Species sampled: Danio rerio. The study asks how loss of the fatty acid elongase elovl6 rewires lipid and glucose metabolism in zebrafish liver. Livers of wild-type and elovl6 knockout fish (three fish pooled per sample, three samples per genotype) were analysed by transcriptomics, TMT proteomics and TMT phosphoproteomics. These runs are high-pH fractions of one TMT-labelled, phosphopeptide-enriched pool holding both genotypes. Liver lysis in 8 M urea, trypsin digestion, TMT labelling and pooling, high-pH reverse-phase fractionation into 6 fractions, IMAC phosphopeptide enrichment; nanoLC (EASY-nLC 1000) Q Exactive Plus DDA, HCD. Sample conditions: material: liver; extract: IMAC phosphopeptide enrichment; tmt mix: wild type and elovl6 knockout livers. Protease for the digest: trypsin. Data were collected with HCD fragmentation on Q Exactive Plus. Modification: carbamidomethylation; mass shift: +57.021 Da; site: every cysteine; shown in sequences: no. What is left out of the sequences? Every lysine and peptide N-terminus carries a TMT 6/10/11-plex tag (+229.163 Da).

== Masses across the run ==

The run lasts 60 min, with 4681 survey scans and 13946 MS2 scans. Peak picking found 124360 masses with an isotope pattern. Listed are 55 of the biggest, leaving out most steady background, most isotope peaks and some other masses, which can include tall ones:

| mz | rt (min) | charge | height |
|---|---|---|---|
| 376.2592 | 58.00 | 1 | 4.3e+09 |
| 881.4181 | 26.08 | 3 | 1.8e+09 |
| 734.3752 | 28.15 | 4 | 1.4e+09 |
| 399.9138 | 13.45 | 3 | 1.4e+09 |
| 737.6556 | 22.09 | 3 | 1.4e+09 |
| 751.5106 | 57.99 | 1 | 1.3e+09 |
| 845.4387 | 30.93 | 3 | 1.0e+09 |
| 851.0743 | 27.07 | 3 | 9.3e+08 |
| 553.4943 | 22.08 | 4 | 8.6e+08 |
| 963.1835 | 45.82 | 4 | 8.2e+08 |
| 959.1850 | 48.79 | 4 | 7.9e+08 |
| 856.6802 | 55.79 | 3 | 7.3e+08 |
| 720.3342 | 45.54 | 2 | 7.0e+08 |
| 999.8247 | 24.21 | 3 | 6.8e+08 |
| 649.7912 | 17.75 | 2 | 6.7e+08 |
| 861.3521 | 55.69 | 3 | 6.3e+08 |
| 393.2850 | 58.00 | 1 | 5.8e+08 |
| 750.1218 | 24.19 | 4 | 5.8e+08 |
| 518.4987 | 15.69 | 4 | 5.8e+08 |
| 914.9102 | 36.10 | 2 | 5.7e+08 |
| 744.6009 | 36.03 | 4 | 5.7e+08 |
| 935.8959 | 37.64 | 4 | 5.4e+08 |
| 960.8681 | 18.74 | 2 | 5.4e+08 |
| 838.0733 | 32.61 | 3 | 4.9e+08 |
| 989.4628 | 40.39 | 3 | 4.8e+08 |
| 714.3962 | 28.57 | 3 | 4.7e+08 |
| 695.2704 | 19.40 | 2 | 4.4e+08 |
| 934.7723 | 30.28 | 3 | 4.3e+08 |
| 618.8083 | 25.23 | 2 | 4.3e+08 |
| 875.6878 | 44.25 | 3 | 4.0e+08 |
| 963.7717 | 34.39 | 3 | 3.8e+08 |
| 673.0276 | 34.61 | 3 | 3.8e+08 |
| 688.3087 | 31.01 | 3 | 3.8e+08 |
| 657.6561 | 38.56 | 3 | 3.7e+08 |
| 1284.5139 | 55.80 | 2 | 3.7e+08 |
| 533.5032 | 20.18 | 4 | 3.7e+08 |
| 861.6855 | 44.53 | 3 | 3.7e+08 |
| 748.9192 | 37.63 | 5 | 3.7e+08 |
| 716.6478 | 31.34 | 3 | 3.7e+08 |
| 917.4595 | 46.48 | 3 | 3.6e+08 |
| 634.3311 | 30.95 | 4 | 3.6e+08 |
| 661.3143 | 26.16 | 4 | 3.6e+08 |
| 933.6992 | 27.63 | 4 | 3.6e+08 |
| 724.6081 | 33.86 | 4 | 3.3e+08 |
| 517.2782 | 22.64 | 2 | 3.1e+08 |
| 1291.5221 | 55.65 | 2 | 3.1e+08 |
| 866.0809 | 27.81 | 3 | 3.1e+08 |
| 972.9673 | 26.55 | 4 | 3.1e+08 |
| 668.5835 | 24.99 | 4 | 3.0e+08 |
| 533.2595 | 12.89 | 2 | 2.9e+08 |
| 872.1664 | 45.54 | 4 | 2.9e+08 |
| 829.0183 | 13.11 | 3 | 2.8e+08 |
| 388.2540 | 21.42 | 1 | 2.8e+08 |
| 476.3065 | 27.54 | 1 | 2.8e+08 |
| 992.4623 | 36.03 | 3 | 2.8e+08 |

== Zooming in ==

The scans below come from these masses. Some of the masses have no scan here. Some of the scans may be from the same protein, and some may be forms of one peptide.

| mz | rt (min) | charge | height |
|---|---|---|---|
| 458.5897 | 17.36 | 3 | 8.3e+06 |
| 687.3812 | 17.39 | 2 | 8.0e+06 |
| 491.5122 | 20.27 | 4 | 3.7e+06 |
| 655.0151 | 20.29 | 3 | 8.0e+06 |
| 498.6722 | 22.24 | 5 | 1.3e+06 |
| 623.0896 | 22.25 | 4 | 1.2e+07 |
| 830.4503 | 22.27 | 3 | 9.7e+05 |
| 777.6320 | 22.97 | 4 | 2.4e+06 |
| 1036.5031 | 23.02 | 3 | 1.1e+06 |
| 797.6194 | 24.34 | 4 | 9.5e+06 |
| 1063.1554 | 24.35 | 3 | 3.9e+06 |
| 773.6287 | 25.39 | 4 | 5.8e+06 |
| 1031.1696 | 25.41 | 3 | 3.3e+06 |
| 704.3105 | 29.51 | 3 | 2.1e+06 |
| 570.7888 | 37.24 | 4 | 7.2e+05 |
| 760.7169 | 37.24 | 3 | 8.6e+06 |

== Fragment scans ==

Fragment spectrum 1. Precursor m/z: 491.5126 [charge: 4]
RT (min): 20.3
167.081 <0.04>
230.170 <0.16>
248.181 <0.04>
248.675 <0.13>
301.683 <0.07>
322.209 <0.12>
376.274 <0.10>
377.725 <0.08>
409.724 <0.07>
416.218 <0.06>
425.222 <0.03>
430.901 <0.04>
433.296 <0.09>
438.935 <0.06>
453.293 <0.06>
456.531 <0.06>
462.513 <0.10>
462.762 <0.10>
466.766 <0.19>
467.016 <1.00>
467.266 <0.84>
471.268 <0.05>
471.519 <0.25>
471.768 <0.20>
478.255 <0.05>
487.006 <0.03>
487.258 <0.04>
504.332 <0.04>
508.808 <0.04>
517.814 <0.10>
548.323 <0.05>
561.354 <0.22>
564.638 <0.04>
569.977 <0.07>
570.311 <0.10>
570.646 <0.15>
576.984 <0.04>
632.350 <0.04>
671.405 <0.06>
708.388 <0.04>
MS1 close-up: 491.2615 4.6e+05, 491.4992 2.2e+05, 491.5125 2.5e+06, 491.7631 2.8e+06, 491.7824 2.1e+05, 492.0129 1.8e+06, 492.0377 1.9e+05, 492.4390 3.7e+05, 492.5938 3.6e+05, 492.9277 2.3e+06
Peak identities:
* 376.274 = y1 +K
* 433.296 = y2 +G
* 548.323 = y3 +D
* 453.293 = y4++ +K
* 517.814 = y5++ +E
* 632.350 = y7++ +ND
* 508.808 = y5-H2O++
* 301.683 = b3-H3PO4++
* 416.218 = b5-H3PO4++
* 467.016 = parent-H3PO4++++
* 487.006 = parent-H2O++++
* 487.258 = parent-NH3++++
* 230.170 = cleaved tag
* 467.266 = parent-H3PO4++++ iso1
Shortlist:
#1 RFS(+79.97)NDEKDGK	very high, 99%
Protein: Msx2-interacting protein (si:ch1073-335m2.2, F1Q618)

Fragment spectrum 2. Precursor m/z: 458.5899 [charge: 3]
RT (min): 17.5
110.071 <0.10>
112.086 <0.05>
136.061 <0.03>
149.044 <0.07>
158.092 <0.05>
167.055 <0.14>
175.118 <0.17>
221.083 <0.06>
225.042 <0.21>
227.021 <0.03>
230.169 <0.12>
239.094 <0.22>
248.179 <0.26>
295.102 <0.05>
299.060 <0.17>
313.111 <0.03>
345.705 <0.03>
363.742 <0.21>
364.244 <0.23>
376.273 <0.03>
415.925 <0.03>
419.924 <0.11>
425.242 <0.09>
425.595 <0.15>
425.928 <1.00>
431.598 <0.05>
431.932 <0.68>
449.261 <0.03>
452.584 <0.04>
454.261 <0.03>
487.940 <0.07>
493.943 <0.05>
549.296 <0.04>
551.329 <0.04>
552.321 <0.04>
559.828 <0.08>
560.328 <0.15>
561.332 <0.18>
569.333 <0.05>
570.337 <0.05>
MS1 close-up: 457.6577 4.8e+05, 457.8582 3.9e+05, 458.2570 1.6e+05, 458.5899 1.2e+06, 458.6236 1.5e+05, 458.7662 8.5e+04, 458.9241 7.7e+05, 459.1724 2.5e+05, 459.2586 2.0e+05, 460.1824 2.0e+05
Peak identities:
* 175.118 = y1 +R
* 549.296 = y5
* 158.092 = y1-NH3
* 364.244 = b3-H3PO4++
* 551.329 = b7-H3PO4++
* 425.928 = parent-H3PO4+++
* 452.584 = parent-H2O+++
* 112.086 = imm R-NH3
* 230.169 = cleaved tag
Shortlist:
#1 AKS(+79.97)LSSSR	moderate, 70%
#2 AKSLSSS(+79.97)R	very low, 5%
#3 AKSLS(+79.97)SSR	very low, 5%
Positional isomers that this scan does not fully resolve.
Protein: Msx2-interacting protein (si:ch1073-335m2.2, F1Q618)

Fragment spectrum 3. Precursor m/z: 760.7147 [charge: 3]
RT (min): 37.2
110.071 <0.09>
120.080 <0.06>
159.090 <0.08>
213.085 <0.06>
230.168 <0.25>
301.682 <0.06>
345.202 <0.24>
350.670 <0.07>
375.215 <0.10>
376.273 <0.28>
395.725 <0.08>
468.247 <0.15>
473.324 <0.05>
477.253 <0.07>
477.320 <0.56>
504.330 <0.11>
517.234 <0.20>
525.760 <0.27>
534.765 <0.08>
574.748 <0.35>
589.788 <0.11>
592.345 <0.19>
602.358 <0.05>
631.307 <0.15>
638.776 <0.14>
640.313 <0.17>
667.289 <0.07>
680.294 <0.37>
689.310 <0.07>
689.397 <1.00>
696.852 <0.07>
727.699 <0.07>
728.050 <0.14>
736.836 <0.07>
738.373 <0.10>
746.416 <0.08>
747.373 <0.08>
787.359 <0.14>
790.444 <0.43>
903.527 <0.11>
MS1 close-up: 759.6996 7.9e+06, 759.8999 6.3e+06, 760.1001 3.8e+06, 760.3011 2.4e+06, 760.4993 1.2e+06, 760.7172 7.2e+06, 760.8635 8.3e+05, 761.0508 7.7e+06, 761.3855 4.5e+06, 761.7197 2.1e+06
Peak identities:
* 376.273 = y1 +K
* 477.320 = y2 +T
* 592.345 = y3 +D
* 689.397 = y4 +P
* 345.202 = y4++
* 790.444 = y5 +T
* 395.725 = y5++
* 903.527 = y6 +I
* 350.670 = b3++ +FRS(+79.97)
* 517.234 = b6++ +FAD
* 574.748 = b7++ +D
* 638.776 = b8++ +Q
* 602.358 = b3-H3PO4
* 301.682 = b3-H3PO4++
* 375.215 = b4-H3PO4++
* 468.247 = b6-H3PO4++
* 525.760 = b7-H3PO4++
* 589.788 = b8-H3PO4++
* 640.313 = b9-H3PO4++
* 680.294 = b9-H2O++
* 696.852 = b10-H3PO4++
* 736.836 = b10-H2O++
* 747.373 = b11-H3PO4++
* 787.359 = b11-H2O++
* 728.050 = parent-H3PO4+++
* 213.085 = int. PD
* 120.080 = imm F
* 230.168 = cleaved tag
Shortlist:
#1 FRS(+79.97)FADDQTITPDTK	very high, 99%
Protein: Msx2-interacting protein (si:ch1073-335m2.2, F1Q618)

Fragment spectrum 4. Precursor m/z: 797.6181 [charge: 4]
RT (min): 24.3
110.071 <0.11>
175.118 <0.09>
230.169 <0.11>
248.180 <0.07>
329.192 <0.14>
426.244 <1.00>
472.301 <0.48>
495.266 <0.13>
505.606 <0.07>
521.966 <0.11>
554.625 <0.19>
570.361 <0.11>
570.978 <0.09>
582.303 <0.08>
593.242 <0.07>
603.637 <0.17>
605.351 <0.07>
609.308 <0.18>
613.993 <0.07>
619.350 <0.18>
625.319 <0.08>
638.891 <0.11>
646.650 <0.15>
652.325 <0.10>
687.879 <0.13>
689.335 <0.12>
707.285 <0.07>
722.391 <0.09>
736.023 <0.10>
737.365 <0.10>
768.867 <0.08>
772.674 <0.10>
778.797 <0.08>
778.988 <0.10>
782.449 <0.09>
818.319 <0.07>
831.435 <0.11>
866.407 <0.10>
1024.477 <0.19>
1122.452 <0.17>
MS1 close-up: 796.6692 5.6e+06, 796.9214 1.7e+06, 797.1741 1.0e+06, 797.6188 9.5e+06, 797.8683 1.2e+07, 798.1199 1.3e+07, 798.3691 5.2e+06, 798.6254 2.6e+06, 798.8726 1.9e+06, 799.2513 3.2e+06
Peak identities:
* 175.118 = y1 +R
* 329.192 = y3 +PG
* 426.244 = y4 +P
* 593.242 = y5 +S(+79.97)
* 707.285 = y6 +N
* 1122.452 = y10
* 619.350 = b7++
* 687.879 = b8++ +H
* 831.435 = b11++ +SAE
* 554.625 = b11+++
* 603.637 = b12+++ +M(+15.99)
* 646.650 = b13+++ +E
* 689.335 = b14+++ +Q
* 495.266 = y5-H3PO4
* 609.308 = y6-H3PO4
* 737.365 = y7-H3PO4
* 818.319 = y7-NH3
* 866.407 = y8-H3PO4
* 1024.477 = y10-H3PO4
* 472.301 = b5-H3PO4++
* 570.361 = b7-H3PO4++
* 638.891 = b8-H3PO4++
* 722.391 = b9-H2O++
* 782.449 = b11-H3PO4++
* 110.071 = imm H
* 230.169 = cleaved tag
Shortlist:
#1 SLSKS(+79.97)PVHSAEM(+15.99)EQGTEQNS(+79.97)PPGR	high, 85%
#2 S(+79.97)LSKSPVHSAEM(+15.99)EQGTEQNS(+79.97)PPGR	very low, 10%
Positional isomers that this scan does not fully resolve.
Protein: Msx2-interacting protein (si:ch1073-335m2.2, F1Q618)

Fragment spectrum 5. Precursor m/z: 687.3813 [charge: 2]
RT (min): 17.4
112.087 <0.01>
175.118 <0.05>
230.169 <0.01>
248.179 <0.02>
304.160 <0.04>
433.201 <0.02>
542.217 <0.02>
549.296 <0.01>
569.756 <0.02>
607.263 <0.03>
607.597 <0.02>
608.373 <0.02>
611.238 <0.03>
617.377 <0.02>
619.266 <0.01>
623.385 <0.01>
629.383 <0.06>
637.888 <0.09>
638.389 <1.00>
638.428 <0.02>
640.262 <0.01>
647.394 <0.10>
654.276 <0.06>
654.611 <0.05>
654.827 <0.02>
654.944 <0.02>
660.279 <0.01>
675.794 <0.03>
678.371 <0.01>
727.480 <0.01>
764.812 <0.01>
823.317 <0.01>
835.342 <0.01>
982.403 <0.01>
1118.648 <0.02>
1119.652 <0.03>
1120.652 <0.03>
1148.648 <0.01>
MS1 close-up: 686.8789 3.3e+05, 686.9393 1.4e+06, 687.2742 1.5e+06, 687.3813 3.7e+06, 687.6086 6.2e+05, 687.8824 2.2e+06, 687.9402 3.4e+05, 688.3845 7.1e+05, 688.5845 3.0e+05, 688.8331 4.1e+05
Peak identities:
* 175.118 = y1 +R
* 549.296 = y5
* 727.480 = b3-H3PO4
* 638.389 = parent-H3PO4++
* 678.371 = parent-H2O++
* 112.087 = imm R-NH3
* 230.169 = cleaved tag
Shortlist:
#1 AKS(+79.97)LSSSR	moderate, 80%
Protein: Msx2-interacting protein (si:ch1073-335m2.2, F1Q618), if the peptide is right

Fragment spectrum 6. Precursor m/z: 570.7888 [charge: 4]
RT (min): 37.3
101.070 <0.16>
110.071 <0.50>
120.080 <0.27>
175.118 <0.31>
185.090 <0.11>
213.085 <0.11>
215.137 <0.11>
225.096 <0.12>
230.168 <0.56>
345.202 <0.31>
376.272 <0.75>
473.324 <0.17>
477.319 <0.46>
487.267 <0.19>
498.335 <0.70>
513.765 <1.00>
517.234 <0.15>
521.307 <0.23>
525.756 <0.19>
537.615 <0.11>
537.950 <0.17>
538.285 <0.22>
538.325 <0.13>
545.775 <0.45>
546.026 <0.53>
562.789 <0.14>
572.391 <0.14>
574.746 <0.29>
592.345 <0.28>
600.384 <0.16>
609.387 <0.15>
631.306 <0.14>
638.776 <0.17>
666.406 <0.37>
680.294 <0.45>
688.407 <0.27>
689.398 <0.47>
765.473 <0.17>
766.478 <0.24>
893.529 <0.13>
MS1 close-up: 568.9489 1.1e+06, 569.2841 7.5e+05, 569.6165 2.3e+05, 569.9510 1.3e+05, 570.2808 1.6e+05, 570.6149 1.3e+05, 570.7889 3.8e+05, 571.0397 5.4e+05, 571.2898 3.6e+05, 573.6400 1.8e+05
Same neutral mass as scan 3, at another charge and at about the same time. Shared peaks include that scan's b6++, b7++, b8++, y1, y2, y3, y4 and y4++.
Peak identities:
* 376.272 = y1 +K
* 477.319 = y2 +T
* 592.345 = y3 +D
* 689.398 = y4 +P
* 345.202 = y4++
* 517.234 = b6++
* 574.746 = b7++ +D
* 638.776 = b8++ +Q
* 525.756 = b7-H3PO4++
* 680.294 = b9-H2O++
* 101.070 = imm Q
* 120.080 = imm F
* 230.168 = cleaved tag
Shortlist:
#1 FRS(+79.97)FADDQTITPDTK	very high, 99%
Protein: Msx2-interacting protein (si:ch1073-335m2.2, F1Q618)

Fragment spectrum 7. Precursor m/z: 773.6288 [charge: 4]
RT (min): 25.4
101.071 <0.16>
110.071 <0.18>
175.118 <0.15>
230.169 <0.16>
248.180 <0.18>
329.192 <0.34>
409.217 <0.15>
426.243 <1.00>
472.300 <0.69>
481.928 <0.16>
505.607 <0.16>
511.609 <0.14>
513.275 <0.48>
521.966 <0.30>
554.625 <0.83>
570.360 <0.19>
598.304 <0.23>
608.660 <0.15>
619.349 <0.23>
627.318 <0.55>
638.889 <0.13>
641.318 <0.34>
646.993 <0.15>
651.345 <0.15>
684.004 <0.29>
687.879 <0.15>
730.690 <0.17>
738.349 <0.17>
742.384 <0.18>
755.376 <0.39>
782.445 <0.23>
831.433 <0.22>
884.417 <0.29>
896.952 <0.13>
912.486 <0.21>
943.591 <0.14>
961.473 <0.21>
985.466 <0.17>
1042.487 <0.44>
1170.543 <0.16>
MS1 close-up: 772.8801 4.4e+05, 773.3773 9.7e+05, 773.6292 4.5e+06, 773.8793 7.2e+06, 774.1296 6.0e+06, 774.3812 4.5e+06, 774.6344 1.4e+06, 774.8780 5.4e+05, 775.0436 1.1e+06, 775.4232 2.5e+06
Compared with scan 4, the neutral mass is about 95.96 Da lighter. The peaks in common include that scan's b7++, b8++, b11++, b11+++, y1, y3 and y4.
Peak identities:
* 175.118 = y1 +R
* 329.192 = y3 +PG
* 426.243 = y4 +P
* 513.275 = y5 +S
* 627.318 = y6 +N
* 755.376 = y7 +Q
* 884.417 = y8 +E
* 985.466 = y9 +T
* 1042.487 = y10 +G
* 1170.543 = y11 +Q
* 619.349 = b7++
* 687.879 = b8++ +H
* 511.609 = b10+++ +SA
* 831.433 = b11++ +E
* 554.625 = b11+++
* 896.952 = b12++ +M
* 598.304 = b12+++
* 961.473 = b13++ +E
* 641.318 = b13+++
* 684.004 = b14+++ +Q
* 409.217 = y4-NH3
* 738.349 = y7-NH3
* 943.591 = b5-H3PO4
* 472.300 = b5-H3PO4++
* 570.360 = b7-H3PO4++
* 638.889 = b8-H3PO4++
* 782.445 = b11-H3PO4++
* 912.486 = b13-H3PO4++
* 101.071 = imm Q
* 110.071 = imm H
* 230.169 = cleaved tag
Shortlist:
#1 SLSKS(+79.97)PVHSAEMEQGTEQNSPPGR	moderate, 80%
#2 S(+79.97)LSKSPVHSAEMEQGTEQNSPPGR	very low, 15%
#3 SLS(+79.97)KSPVHSAEMEQGTEQNSPPGR	very low, 5%
Positional isomers that this scan does not fully resolve.
Protein: Msx2-interacting protein (si:ch1073-335m2.2, F1Q618)

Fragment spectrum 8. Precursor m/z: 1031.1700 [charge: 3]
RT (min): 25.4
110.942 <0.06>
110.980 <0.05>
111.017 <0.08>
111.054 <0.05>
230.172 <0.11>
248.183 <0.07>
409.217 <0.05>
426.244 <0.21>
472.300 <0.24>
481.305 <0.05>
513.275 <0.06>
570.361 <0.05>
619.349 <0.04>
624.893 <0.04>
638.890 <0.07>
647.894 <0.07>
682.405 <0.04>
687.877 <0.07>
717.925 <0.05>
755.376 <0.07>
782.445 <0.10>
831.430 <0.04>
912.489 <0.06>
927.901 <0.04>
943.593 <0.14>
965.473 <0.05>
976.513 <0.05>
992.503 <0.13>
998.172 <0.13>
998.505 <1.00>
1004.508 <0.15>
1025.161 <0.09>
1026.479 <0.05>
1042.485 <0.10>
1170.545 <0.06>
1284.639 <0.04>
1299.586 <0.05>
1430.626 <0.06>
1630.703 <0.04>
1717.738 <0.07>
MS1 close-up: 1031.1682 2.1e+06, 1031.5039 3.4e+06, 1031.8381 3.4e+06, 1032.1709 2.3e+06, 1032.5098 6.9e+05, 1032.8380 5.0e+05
Compared with scan 4, the neutral mass is about 95.96 Da lighter. Shared peaks include scan 4's b7++, b8++, b11++ and y4.
Peak identities:
* 426.244 = y4
* 513.275 = y5 +S
* 755.376 = y7 +QN
* 1042.485 = y10 +GTE
* 1170.545 = y11 +Q
* 1299.586 = y12 +E
* 1430.626 = y13 +M
* 1630.703 = y15 +AE
* 1717.738 = y16 +S
* 927.901 = y17++ +H
* 619.349 = b7++
* 687.877 = b8++ +H
* 831.430 = b11++ +SAE
* 409.217 = y4-NH3
* 943.593 = b5-H3PO4
* 472.300 = b5-H3PO4++
* 570.361 = b7-H3PO4++
* 638.890 = b8-H3PO4++
* 682.405 = b9-H3PO4++
* 717.925 = b10-H3PO4++
* 782.445 = b11-H3PO4++
* 912.489 = b13-H3PO4++
* 976.513 = b14-H3PO4++
* 1284.639 = b20-H3PO4++
* 998.505 = parent-H3PO4+++
* 1025.161 = parent-H2O+++
Shortlist:
#1 SLSKS(+79.97)PVHSAEMEQGTEQNSPPGR	moderate, 75%
#2 S(+79.97)LSKSPVHSAEMEQGTEQNSPPGR	very low, 15%
#3 SLS(+79.97)KSPVHSAEMEQGTEQNSPPGR	very low, 5%
Positional isomers that this scan does not fully resolve.
Protein: Msx2-interacting protein (si:ch1073-335m2.2, F1Q618)

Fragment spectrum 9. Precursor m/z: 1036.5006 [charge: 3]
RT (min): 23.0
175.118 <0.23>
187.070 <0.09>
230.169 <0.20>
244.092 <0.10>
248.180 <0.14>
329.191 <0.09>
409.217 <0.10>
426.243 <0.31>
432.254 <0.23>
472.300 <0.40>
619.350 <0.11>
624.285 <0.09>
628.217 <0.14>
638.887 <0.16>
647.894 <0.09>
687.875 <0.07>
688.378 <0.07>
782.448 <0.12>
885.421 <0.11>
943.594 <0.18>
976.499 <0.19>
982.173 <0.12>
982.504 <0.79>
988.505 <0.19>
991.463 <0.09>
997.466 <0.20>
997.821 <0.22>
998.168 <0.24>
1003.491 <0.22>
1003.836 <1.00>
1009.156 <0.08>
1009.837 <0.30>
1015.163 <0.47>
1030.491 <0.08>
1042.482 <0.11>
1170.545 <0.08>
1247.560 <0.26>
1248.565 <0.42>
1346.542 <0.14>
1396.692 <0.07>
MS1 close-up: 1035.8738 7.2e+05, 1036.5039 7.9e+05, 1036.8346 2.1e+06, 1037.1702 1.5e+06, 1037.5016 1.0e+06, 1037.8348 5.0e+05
Against scan 4, this peptide measures about 79.96 Da lighter. Shared peaks include scan 4's b7++, b8++, y1, y3 and y4. Moved by the same mass: scan 4's y10 to 1042.482.
Peak identities:
* 175.118 = y1 +R
* 329.191 = y3 +PG
* 426.243 = y4 +P
* 1042.482 = y10
* 1170.545 = y11 +Q
* 619.350 = b7++
* 687.875 = b8++ +H
* 409.217 = y4-NH3
* 943.594 = b5-H3PO4
* 472.300 = b5-H3PO4++
* 638.887 = b8-H3PO4++
* 782.448 = b11-H3PO4++
* 1003.836 = parent-H3PO4+++
* 1015.163 = parent-CH4SO+++
* 1030.491 = parent-H2O+++
* 230.169 = cleaved tag
* 688.378 = b8++ iso1
Shortlist:
#1 SLSKS(+79.97)PVHSAEM(+15.99)EQGTEQNSPPGR	moderate, 80%
Protein: Msx2-interacting protein (si:ch1073-335m2.2, F1Q618), if the peptide is right

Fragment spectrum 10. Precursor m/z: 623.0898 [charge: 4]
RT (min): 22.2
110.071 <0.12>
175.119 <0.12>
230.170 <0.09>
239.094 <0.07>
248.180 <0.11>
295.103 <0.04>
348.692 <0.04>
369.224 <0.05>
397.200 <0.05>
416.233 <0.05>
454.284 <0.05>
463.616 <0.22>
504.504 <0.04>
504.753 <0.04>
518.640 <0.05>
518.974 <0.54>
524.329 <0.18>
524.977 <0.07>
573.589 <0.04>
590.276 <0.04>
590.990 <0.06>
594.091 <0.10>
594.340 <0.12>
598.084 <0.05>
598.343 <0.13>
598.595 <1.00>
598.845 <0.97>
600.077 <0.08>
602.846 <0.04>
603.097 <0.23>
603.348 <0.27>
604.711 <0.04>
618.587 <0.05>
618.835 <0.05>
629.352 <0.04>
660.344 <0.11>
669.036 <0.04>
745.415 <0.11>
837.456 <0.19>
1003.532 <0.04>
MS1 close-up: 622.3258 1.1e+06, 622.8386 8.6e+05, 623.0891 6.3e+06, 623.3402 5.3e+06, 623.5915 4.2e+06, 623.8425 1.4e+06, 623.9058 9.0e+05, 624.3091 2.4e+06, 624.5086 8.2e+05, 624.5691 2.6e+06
Peak identities:
* 175.119 = y1 +R
* 524.329 = y4 +HVI
* 837.456 = y7 +PTD
* 416.233 = b2 +AD
* 463.616 = b6+++
* 1003.532 = y9-H3PO4
* 745.415 = y11-H3PO4++
* 598.595 = parent-H3PO4++++
* 618.587 = parent-H2O++++
* 618.835 = parent-NH3++++
* 110.071 = imm H
* 230.170 = cleaved tag
* 598.845 = parent-H3PO4++++ iso1
Shortlist:
#1 ADKEKEPS(+79.97)PTDHVIR	high, 90%
Protein: Msx2-interacting protein (si:ch1073-335m2.2, F1Q618)

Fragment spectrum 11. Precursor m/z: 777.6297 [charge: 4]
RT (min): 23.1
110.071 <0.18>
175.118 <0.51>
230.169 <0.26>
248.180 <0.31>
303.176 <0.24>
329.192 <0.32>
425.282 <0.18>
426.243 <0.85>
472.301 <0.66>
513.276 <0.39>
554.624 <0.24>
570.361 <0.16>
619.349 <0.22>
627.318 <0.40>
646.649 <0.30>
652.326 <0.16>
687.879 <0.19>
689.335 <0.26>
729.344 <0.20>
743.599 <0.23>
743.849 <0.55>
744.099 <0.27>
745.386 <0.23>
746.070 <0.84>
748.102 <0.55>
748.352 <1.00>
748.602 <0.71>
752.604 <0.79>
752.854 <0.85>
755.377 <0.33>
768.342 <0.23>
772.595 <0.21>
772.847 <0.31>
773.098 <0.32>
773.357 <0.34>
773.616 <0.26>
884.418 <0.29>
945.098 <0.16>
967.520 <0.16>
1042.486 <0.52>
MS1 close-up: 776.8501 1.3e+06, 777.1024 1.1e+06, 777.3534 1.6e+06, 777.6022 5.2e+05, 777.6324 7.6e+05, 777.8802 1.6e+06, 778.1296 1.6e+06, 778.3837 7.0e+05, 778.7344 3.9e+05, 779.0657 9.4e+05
Against scan 4, the neutral mass is about 79.95 Da lighter. Shared peaks include that scan's b7++, b8++, b11+++, b13+++, b14+++, y1, y3 and y4. Moved by the same mass: scan 4's y5 to 513.276, y6 to 627.318, y10 to 1042.486.
Peak identities:
* 175.118 = y1 +R
* 329.192 = y3 +PG
* 426.243 = y4 +P
* 513.276 = y5 +S
* 627.318 = y6 +N
* 755.377 = y7 +Q
* 884.418 = y8 +E
* 1042.486 = y10 +GT
* 619.349 = b7++
* 687.879 = b8++ +H
* 554.624 = b11+++ +SAE
* 646.649 = b13+++ +M(+15.99)E
* 689.335 = b14+++ +Q
* 472.301 = b5-H3PO4++
* 570.361 = b7-H3PO4++
* 110.071 = imm H
* 230.169 = cleaved tag
Shortlist:
#1 SLSKS(+79.97)PVHSAEM(+15.99)EQGTEQNSPPGR	moderate, 75%
#2 S(+79.97)LSKSPVHSAEM(+15.99)EQGTEQNSPPGR	very low, 15%
#3 SLS(+79.97)KSPVHSAEM(+15.99)EQGTEQNSPPGR	very low, 10%
Positional isomers that this scan does not fully resolve.
Protein: Msx2-interacting protein (si:ch1073-335m2.2, F1Q618)

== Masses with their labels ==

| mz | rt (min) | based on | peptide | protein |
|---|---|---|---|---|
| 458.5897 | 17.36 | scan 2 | AKS(+79.97)LSSSR (site uncertain) | Msx2-interacting protein (F1Q618) |
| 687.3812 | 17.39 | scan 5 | AKS(+79.97)LSSSR (uncertain) | Msx2-interacting protein (F1Q618), if the peptide is right |
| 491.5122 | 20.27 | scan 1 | RFS(+79.97)NDEKDGK | Msx2-interacting protein (F1Q618) |
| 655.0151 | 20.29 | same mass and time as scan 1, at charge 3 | RFS(+79.97)NDEKDGK | Msx2-interacting protein (F1Q618) |
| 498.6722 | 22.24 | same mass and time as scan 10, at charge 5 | ADKEKEPS(+79.97)PTDHVIR | Msx2-interacting protein (F1Q618) |
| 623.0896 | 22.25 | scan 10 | ADKEKEPS(+79.97)PTDHVIR | Msx2-interacting protein (F1Q618) |
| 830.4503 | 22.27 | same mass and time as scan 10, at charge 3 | ADKEKEPS(+79.97)PTDHVIR | Msx2-interacting protein (F1Q618) |
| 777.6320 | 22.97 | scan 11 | SLSKS(+79.97)PVHSAEM(+15.99)EQGTEQNSPPGR (site uncertain) | Msx2-interacting protein (F1Q618) |
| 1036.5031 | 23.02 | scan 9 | SLSKS(+79.97)PVHSAEM(+15.99)EQGTEQNSPPGR (uncertain) | Msx2-interacting protein (F1Q618), if the peptide is right |
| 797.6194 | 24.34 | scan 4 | SLSKS(+79.97)PVHSAEM(+15.99)EQGTEQNS(+79.97)PPGR (site uncertain) | Msx2-interacting protein (F1Q618) |
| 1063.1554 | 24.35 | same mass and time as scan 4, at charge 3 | SLSKS(+79.97)PVHSAEM(+15.99)EQGTEQNS(+79.97)PPGR (site uncertain) | Msx2-interacting protein (F1Q618) |
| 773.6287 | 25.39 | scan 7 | SLSKS(+79.97)PVHSAEMEQGTEQNSPPGR (site uncertain) | Msx2-interacting protein (F1Q618) |
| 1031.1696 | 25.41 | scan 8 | SLSKS(+79.97)PVHSAEMEQGTEQNSPPGR (site uncertain) | Msx2-interacting protein (F1Q618) |
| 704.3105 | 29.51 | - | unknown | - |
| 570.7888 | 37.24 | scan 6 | FRS(+79.97)FADDQTITPDTK | Msx2-interacting protein (F1Q618) |
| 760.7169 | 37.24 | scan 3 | FRS(+79.97)FADDQTITPDTK | Msx2-interacting protein (F1Q618) |

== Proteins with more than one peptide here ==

- Scans 1, 2, 3, 4, 6, 7, 8, 10 and 11: 5 peptides of Msx2-interacting protein (si:ch1073-335m2.2, F1Q618). These scans cover residues 866-880, 1039-1048, 1305-1319, 1325-1332 and 1750-1773 of its 3139 residues. Scans 5 and 9 may belong here too.